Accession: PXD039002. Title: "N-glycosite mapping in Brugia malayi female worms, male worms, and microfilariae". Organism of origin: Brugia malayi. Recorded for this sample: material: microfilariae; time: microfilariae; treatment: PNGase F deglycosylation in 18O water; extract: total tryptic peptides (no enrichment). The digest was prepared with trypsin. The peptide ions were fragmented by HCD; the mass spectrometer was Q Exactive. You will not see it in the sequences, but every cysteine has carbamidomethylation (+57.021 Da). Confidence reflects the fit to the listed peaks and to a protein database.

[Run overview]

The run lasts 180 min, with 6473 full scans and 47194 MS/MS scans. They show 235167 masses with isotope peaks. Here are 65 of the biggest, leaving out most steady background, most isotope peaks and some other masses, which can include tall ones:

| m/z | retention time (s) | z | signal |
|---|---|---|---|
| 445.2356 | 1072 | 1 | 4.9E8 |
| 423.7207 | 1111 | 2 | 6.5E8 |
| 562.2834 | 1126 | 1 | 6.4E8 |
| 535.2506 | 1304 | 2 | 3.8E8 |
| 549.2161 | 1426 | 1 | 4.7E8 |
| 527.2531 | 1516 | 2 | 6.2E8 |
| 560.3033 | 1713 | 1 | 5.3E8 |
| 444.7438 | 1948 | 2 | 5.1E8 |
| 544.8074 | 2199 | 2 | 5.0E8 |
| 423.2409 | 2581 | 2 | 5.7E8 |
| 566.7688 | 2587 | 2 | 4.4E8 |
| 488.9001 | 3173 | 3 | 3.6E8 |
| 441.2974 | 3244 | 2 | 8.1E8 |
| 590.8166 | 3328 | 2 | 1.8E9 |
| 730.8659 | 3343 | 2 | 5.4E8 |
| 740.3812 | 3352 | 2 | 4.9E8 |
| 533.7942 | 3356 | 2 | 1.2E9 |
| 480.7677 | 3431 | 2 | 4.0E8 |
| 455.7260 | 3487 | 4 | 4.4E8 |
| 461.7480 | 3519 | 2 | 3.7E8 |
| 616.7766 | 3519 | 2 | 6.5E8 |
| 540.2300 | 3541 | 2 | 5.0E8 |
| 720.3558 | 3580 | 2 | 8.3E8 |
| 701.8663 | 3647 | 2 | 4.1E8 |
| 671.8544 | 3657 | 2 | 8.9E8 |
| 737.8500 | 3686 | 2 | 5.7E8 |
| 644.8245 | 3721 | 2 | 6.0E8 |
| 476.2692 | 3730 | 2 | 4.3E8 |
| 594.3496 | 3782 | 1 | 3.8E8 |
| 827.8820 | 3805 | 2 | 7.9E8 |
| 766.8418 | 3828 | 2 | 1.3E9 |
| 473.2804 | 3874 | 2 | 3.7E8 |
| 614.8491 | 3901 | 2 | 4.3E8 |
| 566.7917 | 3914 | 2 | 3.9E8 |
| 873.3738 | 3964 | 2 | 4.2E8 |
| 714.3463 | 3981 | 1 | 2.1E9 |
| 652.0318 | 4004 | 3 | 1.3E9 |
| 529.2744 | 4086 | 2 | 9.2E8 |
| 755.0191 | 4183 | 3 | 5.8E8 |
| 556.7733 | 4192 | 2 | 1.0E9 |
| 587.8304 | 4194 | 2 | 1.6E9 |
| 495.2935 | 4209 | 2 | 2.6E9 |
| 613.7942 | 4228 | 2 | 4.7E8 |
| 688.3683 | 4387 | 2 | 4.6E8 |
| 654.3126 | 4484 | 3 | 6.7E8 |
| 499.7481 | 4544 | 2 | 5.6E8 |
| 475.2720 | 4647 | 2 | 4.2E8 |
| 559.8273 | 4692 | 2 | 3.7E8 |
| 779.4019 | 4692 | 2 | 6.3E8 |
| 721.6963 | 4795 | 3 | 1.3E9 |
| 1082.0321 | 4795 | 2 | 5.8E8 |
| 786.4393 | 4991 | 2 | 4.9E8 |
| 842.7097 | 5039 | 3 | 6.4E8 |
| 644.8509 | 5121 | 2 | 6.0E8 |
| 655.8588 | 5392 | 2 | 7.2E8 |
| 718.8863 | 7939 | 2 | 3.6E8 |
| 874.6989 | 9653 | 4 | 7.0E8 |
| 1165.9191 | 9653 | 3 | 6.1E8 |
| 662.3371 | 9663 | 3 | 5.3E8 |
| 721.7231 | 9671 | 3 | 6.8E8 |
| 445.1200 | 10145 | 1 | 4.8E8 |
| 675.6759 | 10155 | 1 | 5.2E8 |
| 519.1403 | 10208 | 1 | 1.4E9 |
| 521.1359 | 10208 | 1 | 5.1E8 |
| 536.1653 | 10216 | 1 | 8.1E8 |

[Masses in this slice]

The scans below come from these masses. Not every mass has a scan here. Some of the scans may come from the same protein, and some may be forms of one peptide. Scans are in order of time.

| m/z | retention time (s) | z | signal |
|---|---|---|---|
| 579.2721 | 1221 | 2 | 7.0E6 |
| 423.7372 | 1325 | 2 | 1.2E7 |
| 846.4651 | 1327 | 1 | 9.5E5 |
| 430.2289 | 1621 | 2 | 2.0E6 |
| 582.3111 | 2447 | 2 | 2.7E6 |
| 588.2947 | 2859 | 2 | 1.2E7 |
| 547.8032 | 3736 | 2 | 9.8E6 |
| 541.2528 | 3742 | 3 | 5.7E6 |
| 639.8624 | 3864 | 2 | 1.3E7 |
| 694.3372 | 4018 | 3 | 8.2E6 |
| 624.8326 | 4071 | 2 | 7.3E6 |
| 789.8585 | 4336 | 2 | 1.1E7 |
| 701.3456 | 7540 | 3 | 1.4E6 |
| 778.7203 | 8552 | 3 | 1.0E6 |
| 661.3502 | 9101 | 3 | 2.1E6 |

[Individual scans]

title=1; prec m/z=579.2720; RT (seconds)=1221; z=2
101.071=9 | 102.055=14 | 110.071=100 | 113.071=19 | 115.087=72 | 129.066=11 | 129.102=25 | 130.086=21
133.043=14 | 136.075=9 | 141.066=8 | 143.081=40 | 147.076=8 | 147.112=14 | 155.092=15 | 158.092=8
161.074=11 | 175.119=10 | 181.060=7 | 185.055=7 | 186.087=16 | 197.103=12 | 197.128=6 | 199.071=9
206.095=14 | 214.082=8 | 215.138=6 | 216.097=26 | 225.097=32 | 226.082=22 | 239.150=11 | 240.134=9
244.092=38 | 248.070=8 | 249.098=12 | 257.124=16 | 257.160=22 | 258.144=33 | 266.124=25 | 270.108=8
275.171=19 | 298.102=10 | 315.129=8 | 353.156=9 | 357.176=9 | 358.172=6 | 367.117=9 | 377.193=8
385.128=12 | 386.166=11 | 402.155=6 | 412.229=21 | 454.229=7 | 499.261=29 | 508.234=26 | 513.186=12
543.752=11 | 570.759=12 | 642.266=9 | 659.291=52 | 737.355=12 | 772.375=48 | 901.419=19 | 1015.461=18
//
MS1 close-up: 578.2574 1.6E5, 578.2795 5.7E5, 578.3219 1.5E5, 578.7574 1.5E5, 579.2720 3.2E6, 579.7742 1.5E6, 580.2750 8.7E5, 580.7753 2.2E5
Proposed peptides:
1. AANELCSHQK, 99%
Fragment ions: 147.11 y(1)+, 275.17 y(2)+, 412.23 y(3)+, 772.38 y(6)+, 901.42 y(7)+, 1015.46 y(8)+, 508.23 y(8)++, 543.75 y(9)++, 143.08 b(2)+, 257.12 b(3)+, 386.17 b(4)+, 129.10 y(1)-H2O+, 130.09 y(1)-NH3+, 257.16 y(2)-H2O+, 258.14 y(2)-NH3+, 115.09 a(2)+, 358.17 a(4)+, 570.76 precursor-NH3++, 158.09 int. AN-CO, 186.09 int. AN, 197.10 int. SH-CO, 216.10 int. NE-CO, 225.10 int. SH, 226.08 int. NE-H2O, 244.09 int. NE, 248.07 int. CS, 266.12 int. HQ, 315.13 int. ANE, 353.16 int. SHQ, 357.18 int. NEL, 367.12 int. CSH-H2O, 385.13 int. CSH, 513.19 int. CSHQ, 101.07 immonium Q, 102.06 immonium E, 110.07 immonium H, 133.04 immonium C(cam)

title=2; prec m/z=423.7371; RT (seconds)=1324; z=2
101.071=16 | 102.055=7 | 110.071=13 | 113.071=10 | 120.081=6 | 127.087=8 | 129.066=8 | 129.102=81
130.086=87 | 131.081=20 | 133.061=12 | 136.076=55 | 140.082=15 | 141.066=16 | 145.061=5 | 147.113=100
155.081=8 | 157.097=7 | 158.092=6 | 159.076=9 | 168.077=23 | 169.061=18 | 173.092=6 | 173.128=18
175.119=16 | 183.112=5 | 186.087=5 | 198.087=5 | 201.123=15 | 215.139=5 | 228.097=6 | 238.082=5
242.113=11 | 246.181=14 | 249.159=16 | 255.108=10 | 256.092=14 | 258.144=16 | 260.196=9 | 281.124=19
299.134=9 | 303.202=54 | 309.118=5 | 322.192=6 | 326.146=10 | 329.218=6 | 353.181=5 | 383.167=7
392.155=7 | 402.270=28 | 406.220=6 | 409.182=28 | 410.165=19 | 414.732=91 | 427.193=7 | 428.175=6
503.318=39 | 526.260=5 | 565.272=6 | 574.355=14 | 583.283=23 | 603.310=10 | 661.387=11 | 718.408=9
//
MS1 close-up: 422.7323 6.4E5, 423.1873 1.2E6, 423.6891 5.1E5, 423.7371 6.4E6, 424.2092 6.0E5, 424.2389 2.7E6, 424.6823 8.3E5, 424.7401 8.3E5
Proposed peptides:
1. QGSATVGVK, 99%
Fragment ions: 147.11 y(1)+, 246.18 y(2)+, 303.20 y(3)+, 402.27 y(4)+, 503.32 y(5)+, 574.36 y(6)+, 661.39 y(7)+, 718.41 y(8)+, 186.09 b(2)+, 129.10 y(1)-H2O+, 130.09 y(1)-NH3+, 322.19 y(7)-H2O++, 168.08 b(2)-H2O+, 169.06 b(2)-NH3+, 255.11 b(3)-H2O+, 256.09 b(3)-NH3+, 326.15 b(4)-H2O+, 427.19 b(5)-H2O+, 428.18 b(5)-NH3+, 526.26 b(6)-H2O+, 583.28 b(7)-H2O+, 101.07 a(1)+, 158.09 a(2)+, 414.73 precursor-H2O++, 131.08 int. SA-CO, 141.07 int. SA-H2O, 145.06 int. GS, 155.08 int. AT-H2O, 157.10 int. VG, 159.08 int. SA, 173.09 int. AT, 173.13 int. TV-CO, 183.11 int. TV-H2O, 201.12 int. TV, 258.14 int. TVG

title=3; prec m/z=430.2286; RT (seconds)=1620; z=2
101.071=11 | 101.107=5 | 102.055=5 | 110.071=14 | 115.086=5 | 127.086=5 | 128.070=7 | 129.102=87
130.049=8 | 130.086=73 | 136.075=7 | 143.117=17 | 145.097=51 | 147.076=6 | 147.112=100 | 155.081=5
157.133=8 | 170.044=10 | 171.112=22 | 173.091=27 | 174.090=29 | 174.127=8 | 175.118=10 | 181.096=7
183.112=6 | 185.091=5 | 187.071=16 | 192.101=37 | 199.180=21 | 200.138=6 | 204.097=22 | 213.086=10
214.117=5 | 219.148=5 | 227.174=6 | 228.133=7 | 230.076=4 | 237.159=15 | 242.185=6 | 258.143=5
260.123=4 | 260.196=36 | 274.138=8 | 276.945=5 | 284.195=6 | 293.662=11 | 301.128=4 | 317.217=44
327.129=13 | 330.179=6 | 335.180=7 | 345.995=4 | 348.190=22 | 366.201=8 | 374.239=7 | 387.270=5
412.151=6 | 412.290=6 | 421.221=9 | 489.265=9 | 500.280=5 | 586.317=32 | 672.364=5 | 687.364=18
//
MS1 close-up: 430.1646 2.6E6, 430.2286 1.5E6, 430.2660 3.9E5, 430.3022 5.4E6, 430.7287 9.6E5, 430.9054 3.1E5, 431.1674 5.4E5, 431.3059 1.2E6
Proposed peptides:
1. TATPDNLK, 99%
Fragment ions: 147.11 y(1)+, 260.20 y(2)+, 374.24 y(3)+, 489.27 y(4)+, 586.32 y(5)+, 293.66 y(5)++, 687.36 y(6)+, 173.09 b(2)+, 274.14 b(3)+, 129.10 y(1)-H2O+, 130.09 y(1)-NH3+, 242.19 y(2)-H2O+, 335.18 y(6)-H2O++, 155.08 b(2)-H2O+, 145.10 a(2)+, 421.22 precursor-H2O++, 185.09 int. PD-CO, 200.14 int. NL-CO, 213.09 int. PD, 228.13 int. NL, 230.08 int. DN, 327.13 int. PDN, 101.11 immonium K

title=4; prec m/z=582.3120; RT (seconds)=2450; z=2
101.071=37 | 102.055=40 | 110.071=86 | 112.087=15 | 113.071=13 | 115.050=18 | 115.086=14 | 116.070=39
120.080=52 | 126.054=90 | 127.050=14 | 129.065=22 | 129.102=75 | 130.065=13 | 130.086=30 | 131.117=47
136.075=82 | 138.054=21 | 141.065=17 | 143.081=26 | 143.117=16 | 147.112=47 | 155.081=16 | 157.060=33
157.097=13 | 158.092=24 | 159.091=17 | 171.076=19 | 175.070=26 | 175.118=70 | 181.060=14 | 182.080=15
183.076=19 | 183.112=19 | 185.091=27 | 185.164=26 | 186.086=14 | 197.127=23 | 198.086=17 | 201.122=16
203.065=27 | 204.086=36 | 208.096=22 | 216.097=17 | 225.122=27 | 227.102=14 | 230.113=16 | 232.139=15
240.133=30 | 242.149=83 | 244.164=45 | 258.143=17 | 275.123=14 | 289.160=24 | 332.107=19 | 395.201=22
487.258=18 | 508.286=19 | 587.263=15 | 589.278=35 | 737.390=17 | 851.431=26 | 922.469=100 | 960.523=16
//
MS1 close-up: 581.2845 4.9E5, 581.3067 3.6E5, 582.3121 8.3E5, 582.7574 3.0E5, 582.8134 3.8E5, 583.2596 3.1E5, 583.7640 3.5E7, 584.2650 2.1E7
Proposed peptides:
1. LQANTQIYGR, 99%
Fragment ions: 175.12 y(1)+, 232.14 y(2)+, 395.20 y(3)+, 508.29 y(4)+, 737.39 y(6)+, 851.43 y(7)+, 922.47 y(8)+, 242.15 b(2)+, 158.09 y(1)-NH3+, 225.12 b(2)-NH3+, 101.07 immonium Q, 112.09 immonium R-NH3, 136.08 immonium Y

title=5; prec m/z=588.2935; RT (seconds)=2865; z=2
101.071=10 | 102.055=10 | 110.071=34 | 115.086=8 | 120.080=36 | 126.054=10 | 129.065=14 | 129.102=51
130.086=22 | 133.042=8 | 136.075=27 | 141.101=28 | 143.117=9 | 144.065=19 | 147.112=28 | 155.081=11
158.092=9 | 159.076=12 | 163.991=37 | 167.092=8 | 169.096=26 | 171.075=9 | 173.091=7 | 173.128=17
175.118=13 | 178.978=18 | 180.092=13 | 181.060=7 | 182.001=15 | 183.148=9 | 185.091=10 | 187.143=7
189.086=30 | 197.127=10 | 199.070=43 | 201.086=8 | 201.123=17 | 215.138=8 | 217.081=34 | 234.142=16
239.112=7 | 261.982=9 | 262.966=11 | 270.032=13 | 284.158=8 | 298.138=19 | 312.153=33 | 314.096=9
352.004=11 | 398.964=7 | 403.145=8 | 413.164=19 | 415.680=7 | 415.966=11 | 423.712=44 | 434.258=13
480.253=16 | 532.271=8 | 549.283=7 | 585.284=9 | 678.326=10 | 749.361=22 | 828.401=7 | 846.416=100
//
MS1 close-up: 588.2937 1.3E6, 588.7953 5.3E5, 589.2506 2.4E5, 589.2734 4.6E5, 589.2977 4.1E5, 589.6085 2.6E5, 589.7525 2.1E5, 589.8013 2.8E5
Proposed peptides:
1. DTLPAEDSLSK, 99%
Fragment ions: 147.11 y(1)+, 234.14 y(2)+, 434.26 y(4)+, 549.28 y(5)+, 678.33 y(6)+, 749.36 y(7)+, 846.42 y(8)+, 423.71 y(8)++, 480.25 y(9)++, 217.08 b(2)+, 129.10 y(1)-H2O+, 130.09 y(1)-NH3+, 828.40 y(8)-H2O+, 199.07 b(2)-H2O+, 312.15 b(3)-H2O+, 189.09 a(2)+, 298.14 int. PAE, 403.15 int. AEDS, 413.16 int. PAED, 102.06 immonium E

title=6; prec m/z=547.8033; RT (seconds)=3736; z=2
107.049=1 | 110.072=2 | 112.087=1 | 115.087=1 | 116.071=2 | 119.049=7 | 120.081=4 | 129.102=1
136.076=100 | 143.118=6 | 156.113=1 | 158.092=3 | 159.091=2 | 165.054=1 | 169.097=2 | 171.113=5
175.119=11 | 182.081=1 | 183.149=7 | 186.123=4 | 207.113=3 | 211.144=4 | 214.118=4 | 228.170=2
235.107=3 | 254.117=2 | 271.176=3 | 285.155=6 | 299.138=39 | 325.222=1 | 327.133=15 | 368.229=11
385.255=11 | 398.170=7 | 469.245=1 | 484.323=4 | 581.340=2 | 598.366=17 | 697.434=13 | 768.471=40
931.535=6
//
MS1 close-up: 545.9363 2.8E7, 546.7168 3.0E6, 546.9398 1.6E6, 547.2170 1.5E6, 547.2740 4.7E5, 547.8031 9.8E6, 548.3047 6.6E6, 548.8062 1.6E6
Proposed peptides:
1. YYAVNVPLR, 99%
Fragment ions: 175.12 y(1)+, 385.26 y(3)+, 484.32 y(4)+, 598.37 y(5)+, 697.43 y(6)+, 768.47 y(7)+, 931.54 y(8)+, 327.13 b(2)+, 398.17 b(3)+, 158.09 y(1)-NH3+, 271.18 y(2)-NH3+, 368.23 y(3)-NH3+, 581.34 y(5)-NH3+, 299.14 a(2)+, 143.12 int. AV-CO, 171.11 int. AV, 183.15 int. PL-CO, 186.12 int. VN-CO, 207.11 int. YA-CO, 211.14 int. PL, 214.12 int. VN, 235.11 int. YA, 285.16 int. AVN, 112.09 immonium R-NH3, 136.08 immonium Y

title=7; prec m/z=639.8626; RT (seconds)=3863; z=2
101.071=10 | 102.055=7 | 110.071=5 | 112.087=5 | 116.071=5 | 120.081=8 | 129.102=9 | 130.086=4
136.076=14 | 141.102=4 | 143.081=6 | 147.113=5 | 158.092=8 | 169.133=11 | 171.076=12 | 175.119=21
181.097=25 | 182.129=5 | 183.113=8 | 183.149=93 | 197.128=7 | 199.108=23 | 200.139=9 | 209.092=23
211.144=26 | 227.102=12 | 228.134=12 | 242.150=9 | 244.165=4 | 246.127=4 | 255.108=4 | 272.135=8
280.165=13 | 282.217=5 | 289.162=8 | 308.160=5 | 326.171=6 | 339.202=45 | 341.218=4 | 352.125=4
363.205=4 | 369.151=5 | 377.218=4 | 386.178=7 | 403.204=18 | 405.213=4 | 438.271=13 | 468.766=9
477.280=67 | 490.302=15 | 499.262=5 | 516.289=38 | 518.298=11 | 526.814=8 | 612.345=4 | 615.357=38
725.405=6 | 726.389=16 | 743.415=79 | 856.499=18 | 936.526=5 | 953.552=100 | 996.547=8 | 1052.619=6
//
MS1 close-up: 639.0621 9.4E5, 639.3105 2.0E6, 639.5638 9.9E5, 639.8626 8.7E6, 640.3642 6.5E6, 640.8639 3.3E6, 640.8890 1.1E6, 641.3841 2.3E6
Proposed peptides:
1. EPVPIQVLNNR, 99%
Fragment ions: 175.12 y(1)+, 289.16 y(2)+, 403.20 y(3)+, 516.29 y(4)+, 615.36 y(5)+, 743.42 y(6)+, 856.50 y(7)+, 953.55 y(8)+, 477.28 y(8)++, 1052.62 y(9)+, 526.81 y(9)++, 227.10 b(2)+, 326.17 b(3)+, 158.09 y(1)-NH3+, 272.14 y(2)-NH3+, 386.18 y(3)-NH3+, 499.26 y(4)-NH3+, 726.39 y(6)-NH3+, 936.53 y(8)-NH3+, 468.77 y(8)-NH3++, 209.09 b(2)-H2O+, 308.16 b(3)-H2O+, 405.21 b(4)-H2O+, 518.30 b(5)-H2O+, 102.06 a(1)+, 199.11 a(2)+, 169.13 int. PV-CO, 183.15 int. PI-CO, 197.13 int. PV, 200.14 int. QV-CO, 211.14 int. PI, 228.13 int. QV, 242.15 int. IQ, 339.20 int. PIQ, 341.22 int. IQV, 438.27 int. VPIQ, 101.07 immonium Q, 112.09 immonium R-NH3

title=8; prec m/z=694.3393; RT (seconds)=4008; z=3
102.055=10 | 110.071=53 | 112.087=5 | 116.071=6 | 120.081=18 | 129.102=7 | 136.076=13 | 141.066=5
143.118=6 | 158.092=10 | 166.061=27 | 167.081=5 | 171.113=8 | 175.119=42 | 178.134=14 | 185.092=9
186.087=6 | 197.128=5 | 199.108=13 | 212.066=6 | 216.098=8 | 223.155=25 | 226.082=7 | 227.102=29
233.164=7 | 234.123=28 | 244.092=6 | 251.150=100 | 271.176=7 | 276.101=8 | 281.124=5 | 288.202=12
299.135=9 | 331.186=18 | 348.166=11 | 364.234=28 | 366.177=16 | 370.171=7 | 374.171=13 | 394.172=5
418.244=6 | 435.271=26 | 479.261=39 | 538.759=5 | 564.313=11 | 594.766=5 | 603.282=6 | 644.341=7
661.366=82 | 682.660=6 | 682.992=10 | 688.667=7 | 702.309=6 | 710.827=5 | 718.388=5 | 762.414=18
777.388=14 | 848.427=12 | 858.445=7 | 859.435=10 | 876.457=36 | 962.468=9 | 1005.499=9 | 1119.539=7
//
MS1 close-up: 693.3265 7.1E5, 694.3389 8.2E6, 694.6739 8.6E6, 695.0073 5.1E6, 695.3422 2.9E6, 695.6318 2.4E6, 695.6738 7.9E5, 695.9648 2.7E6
Proposed peptides:
1. LHIDPSNANNENTPEFLR, 99%
Fragment ions: 175.12 y(1)+, 288.20 y(2)+, 435.27 y(3)+, 564.31 y(4)+, 661.37 y(5)+, 331.19 y(5)++, 762.41 y(6)+, 876.46 y(7)+, 1005.50 y(8)+, 1119.54 y(9)+, 251.15 b(2)+, 364.23 b(3)+, 479.26 b(4)+, 777.39 b(7)+, 848.43 b(8)+, 962.47 b(9)+, 538.76 b(10)++, 603.28 b(11)++, 710.83 b(13)++, 158.09 y(1)-NH3+, 271.18 y(2)-NH3+, 418.24 y(3)-NH3+, 644.34 y(5)-NH3+, 858.45 y(7)-H2O+, 859.44 y(7)-NH3+, 594.77 b(11)-NH3++, 702.31 b(13)-NH3++, 223.16 a(2)+, 688.67 precursor-NH3+++, 167.08 int. PS-H2O, 171.11 int. TP-CO, 185.09 int. PS, 186.09 int. NA, 199.11 int. TP, 216.10 int. NT, 226.08 int. NE-H2O, 227.10 int. PE, 244.09 int. NE, 281.12 int. PSN-H2O, 299.14 int. PSN, 366.18 int. HID, 370.17 int. PSNA, 374.17 int. PEF, 102.06 immonium E, 110.07 immonium H, 112.09 immonium R-NH3, 120.08 immonium F

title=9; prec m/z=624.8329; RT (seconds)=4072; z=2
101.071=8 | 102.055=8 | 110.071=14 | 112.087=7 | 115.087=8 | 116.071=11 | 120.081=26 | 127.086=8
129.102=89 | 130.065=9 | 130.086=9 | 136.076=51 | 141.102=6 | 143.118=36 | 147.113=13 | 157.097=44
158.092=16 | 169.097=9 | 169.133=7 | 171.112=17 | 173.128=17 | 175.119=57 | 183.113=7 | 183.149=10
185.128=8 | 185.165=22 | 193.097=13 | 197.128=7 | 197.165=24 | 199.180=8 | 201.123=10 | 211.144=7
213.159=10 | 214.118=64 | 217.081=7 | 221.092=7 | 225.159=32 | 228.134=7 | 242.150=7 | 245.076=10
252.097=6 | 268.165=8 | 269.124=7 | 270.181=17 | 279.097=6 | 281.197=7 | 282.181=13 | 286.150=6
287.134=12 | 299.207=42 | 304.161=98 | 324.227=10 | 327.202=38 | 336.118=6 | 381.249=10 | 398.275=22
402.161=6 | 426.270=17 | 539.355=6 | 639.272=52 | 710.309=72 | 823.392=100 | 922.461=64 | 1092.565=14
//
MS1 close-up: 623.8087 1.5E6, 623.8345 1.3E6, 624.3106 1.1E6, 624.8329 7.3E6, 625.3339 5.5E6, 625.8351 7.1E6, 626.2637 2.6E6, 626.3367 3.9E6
Proposed peptides:
1. GVGLVIAGYDER, 99%
Fragment ions: 175.12 y(1)+, 304.16 y(2)+, 639.27 y(5)+, 710.31 y(6)+, 823.39 y(7)+, 922.46 y(8)+, 1092.57 y(10)+, 157.10 b(2)+, 214.12 b(3)+, 327.20 b(4)+, 426.27 b(5)+, 539.36 b(6)+, 158.09 y(1)-NH3+, 286.15 y(2)-H2O+, 287.13 y(2)-NH3+, 402.16 y(3)-NH3+, 129.10 a(2)+, 299.21 a(4)+, 398.28 a(5)+, 143.12 int. GL-CO, 171.11 int. GL, 185.13 int. IA, 185.17 int. LV-CO, 193.10 int. GY-CO, 213.16 int. LV, 217.08 int. DE-CO, 221.09 int. GY, 242.15 int. IAG, 245.08 int. DE, 270.18 int. VGL, 279.10 int. YD, 336.12 int. GYD, 102.06 immonium E, 112.09 immonium R-NH3, 136.08 immonium Y

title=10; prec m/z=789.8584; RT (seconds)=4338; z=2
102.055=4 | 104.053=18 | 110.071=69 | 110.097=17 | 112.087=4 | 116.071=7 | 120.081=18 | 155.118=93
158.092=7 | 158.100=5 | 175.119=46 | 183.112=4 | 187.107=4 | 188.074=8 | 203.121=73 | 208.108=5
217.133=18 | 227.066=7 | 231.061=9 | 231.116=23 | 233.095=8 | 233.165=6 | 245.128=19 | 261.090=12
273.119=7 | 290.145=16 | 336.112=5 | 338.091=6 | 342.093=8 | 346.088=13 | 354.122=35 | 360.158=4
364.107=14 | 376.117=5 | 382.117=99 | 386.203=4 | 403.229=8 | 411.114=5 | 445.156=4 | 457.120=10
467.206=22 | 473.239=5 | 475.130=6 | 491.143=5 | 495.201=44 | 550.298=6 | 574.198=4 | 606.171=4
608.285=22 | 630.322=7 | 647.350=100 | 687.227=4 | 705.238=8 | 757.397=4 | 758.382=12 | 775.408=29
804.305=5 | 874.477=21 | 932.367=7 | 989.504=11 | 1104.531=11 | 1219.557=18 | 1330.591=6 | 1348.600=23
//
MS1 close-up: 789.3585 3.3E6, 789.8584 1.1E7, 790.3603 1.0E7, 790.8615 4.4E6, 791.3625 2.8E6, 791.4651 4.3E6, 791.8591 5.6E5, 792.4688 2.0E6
Proposed peptides:
1. VMEDDDVQPFLDR, 99%
Fragment ions: 175.12 y(1)+, 290.15 y(2)+, 403.23 y(3)+, 550.30 y(4)+, 647.35 y(5)+, 775.41 y(6)+, 874.48 y(7)+, 989.50 y(8)+, 1104.53 y(9)+, 1219.56 y(10)+, 1348.60 y(11)+, 231.12 b(2)+, 360.16 b(3)+, 705.24 b(6)+, 804.31 b(7)+, 932.37 b(8)+, 158.09 y(1)-NH3+, 273.12 y(2)-NH3+, 386.20 y(3)-NH3+, 630.32 y(5)-NH3+, 757.40 y(6)-H2O+, 758.38 y(6)-NH3+, 1330.59 y(11)-H2O+, 687.23 b(6)-H2O+, 203.12 a(2)+, 217.13 int. PF-CO, 231.06 int. DD, 233.10 int. ME-CO, 245.13 int. PF, 261.09 int. ME, 346.09 int. DDD, 376.12 int. MED, 445.16 int. DDDV, 473.24 int. PFLD, 475.13 int. EDDD, 491.14 int. MEDD, 102.06 immonium E, 104.05 immonium M, 112.09 immonium R-NH3, 120.08 immonium F

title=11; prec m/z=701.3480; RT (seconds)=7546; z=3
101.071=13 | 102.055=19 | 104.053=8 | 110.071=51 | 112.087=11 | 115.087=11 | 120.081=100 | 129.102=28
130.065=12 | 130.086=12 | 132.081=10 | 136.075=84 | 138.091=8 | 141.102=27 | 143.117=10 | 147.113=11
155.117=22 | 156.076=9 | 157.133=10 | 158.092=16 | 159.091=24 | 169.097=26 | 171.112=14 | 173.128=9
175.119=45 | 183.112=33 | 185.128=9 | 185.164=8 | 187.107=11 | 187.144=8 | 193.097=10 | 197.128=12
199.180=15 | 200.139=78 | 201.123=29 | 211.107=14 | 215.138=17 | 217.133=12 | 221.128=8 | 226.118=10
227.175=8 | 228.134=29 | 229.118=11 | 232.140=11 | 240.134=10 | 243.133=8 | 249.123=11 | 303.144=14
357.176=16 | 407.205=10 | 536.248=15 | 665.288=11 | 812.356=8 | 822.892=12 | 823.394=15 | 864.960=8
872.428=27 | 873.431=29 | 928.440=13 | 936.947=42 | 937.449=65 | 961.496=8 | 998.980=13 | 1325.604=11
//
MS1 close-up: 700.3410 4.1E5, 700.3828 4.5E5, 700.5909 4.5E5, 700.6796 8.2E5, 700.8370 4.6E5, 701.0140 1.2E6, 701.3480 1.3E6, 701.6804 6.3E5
Proposed peptides:
1. NLEVYRPFPATFEEMTR via the M+2 peak, 99%
Fragment ions: 175.12 y(1)+, 407.21 y(3)+, 536.25 y(4)+, 665.29 y(5)+, 812.36 y(6)+, 1325.60 y(11)+, 822.89 y(13)++, 872.43 y(14)++, 936.95 y(15)++, 228.13 b(2)+, 357.18 b(3)+, 158.09 y(1)-NH3+, 928.44 y(15)-NH3++, 211.11 b(2)-NH3+, 200.14 a(2)+, 141.10 int. PA-CO, 169.10 int. PA, 201.12 int. EV-CO, 215.14 int. LE-CO, 221.13 int. TF-CO, 229.12 int. EV, 243.13 int. LE, 249.12 int. TF, 102.06 immonium E, 104.05 immonium M, 112.09 immonium R-NH3, 120.08 immonium F, 136.08 immonium Y, 823.39 y(13)++ isotope, 937.45 y(15)++ isotope

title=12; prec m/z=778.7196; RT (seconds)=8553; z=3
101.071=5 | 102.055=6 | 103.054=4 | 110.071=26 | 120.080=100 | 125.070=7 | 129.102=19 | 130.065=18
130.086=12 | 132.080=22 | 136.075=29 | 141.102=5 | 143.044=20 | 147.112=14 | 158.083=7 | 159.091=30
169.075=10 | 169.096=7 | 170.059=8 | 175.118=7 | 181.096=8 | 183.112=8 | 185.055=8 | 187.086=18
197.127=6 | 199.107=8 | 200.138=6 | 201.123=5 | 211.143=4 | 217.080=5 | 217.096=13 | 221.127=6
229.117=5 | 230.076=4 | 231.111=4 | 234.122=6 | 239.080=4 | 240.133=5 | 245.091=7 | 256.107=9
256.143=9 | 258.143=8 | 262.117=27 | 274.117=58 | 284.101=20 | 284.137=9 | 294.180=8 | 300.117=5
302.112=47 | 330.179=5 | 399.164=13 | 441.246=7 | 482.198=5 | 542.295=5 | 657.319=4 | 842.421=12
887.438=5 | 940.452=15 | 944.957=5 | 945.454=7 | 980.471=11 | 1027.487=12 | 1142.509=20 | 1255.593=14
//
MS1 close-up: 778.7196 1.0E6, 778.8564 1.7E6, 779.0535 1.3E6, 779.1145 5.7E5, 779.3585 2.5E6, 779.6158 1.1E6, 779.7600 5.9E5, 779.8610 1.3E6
Proposed peptides:
1. FNIADGGFTELHTLWLNEEK, 90%
Fragment ions: 147.11 y(1)+, 887.44 y(15)++, 944.96 y(16)++, 980.47 y(17)++, 262.12 b(2)+, 129.10 y(1)-H2O+, 130.09 y(1)-NH3+, 258.14 y(2)-H2O+, 245.09 b(2)-NH3+, 234.12 a(2)+, 230.08 int. DGG, 102.06 immonium E, 110.07 immonium H, 120.08 immonium F, 159.09 immonium W, 945.45 y(16)++ isotope
Likely also present: DWIDSPWDTFFK, charge 2, m/z 778.86; its peaks: 294.18 y(2)+, 302.11 b(2)+, 441.25 y(3)+, 542.30 y(4)+, 657.32 y(5)+, 940.45 y(7)+, 1027.49 y(8)+, 1142.51 y(9)+, 1255.59 y(10)+

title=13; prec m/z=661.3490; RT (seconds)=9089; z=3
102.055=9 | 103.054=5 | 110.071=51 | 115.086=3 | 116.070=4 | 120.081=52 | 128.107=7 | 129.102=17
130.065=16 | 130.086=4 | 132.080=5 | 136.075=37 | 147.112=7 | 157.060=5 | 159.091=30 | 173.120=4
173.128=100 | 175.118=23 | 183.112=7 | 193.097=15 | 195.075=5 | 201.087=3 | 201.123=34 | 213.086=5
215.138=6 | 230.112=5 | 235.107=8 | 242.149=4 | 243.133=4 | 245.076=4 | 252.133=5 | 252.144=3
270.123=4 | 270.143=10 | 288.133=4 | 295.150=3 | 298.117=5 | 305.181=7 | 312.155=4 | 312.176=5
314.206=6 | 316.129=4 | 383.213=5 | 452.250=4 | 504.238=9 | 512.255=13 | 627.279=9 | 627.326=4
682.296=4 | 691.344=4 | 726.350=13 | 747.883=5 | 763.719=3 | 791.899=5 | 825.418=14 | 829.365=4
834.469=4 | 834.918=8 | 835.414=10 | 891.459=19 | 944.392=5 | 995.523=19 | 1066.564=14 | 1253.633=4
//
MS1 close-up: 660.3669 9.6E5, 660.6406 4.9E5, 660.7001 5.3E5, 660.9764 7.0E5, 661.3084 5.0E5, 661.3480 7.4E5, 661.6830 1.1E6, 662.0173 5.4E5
Proposed peptides:
1. SILSSIEWAGLVVDEAHR, 99%
Fragment ions: 175.12 y(1)+, 312.18 y(2)+, 383.21 y(3)+, 512.26 y(4)+, 627.28 y(5)+, 726.35 y(6)+, 825.42 y(7)+, 995.52 y(9)+, 1066.56 y(10)+, 691.34 y(12)++, 747.88 y(13)++, 834.92 y(15)++, 891.46 y(16)++, 201.12 b(2)+, 314.21 b(3)+, 295.15 y(2)-NH3+, 183.11 b(2)-H2O+, 173.13 a(2)+, 201.09 int. EA, 215.14 int. IE-CO, 242.15 int. AGL, 243.13 int. IE, 245.08 int. DE, 288.13 int. EW-CO, 298.12 int. EW-H2O, 316.13 int. EW, 102.06 immonium E, 110.07 immonium H, 159.09 immonium W, 835.41 y(15)++ isotope

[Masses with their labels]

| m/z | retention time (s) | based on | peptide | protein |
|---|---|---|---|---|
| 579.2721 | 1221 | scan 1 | AANELCSHQK | bma-pas-6 |
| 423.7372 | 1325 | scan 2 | QGSATVGVK | bma-pas-6 |
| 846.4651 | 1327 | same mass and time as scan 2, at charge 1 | QGSATVGVK | bma-pas-6 |
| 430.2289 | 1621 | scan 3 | TATPDNLK | Bma-hda-1 |
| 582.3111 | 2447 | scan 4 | LQANTQIYGR | bma-pas-6 |
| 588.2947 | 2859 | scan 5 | DTLPAEDSLSK | bma-pas-6 |
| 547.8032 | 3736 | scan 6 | YYAVNVPLR | Bma-hda-1 |
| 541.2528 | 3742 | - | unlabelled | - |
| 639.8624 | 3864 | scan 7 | EPVPIQVLNNR | bma-pas-6 |
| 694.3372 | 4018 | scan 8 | LHIDPSNANNENTPEFLR | Bma-hda-1 |
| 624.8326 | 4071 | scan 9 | GVGLVIAGYDER | bma-pas-6 |
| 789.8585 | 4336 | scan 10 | VMEDDDVQPFLDR | bma-pas-6 |
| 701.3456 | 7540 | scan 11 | NLEVYRPFPATFEEMTR via the M+2 peak | Bma-hda-1 |
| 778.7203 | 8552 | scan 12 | FNIADGGFTELHTLWLNEEK | Bm3633, isoform z (A0A1P6BYH3) |
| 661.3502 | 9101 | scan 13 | SILSSIEWAGLVVDEAHR | Bm3633, isoform z (A0A1P6BYH3) |

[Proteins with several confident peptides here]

- Scans 1, 2, 4, 5, 7, 9 and 10: 7 peptides of Proteasome subunit alpha type (bma-pas-6, A0A0K0J8C5). These scans cover residues 31-39, 52-61, 101-111, 116-125, 129-140, 197-207 and 223-235 of its 259 residues.
- Scans 3, 6, 8 and 11: 4 peptides of Histone deacetylase (Bma-hda-1, A0A0H5S053). These scans cover residues 50-66, 78-85, 221-229 and 343-360 of its 479 residues.
- Scans 12 and 13: 2 peptides of Bm3633, isoform z (Bm3633, A0A1P6BYH3). These scans cover residues 756-773 and 1503-1522 of its 1846 residues.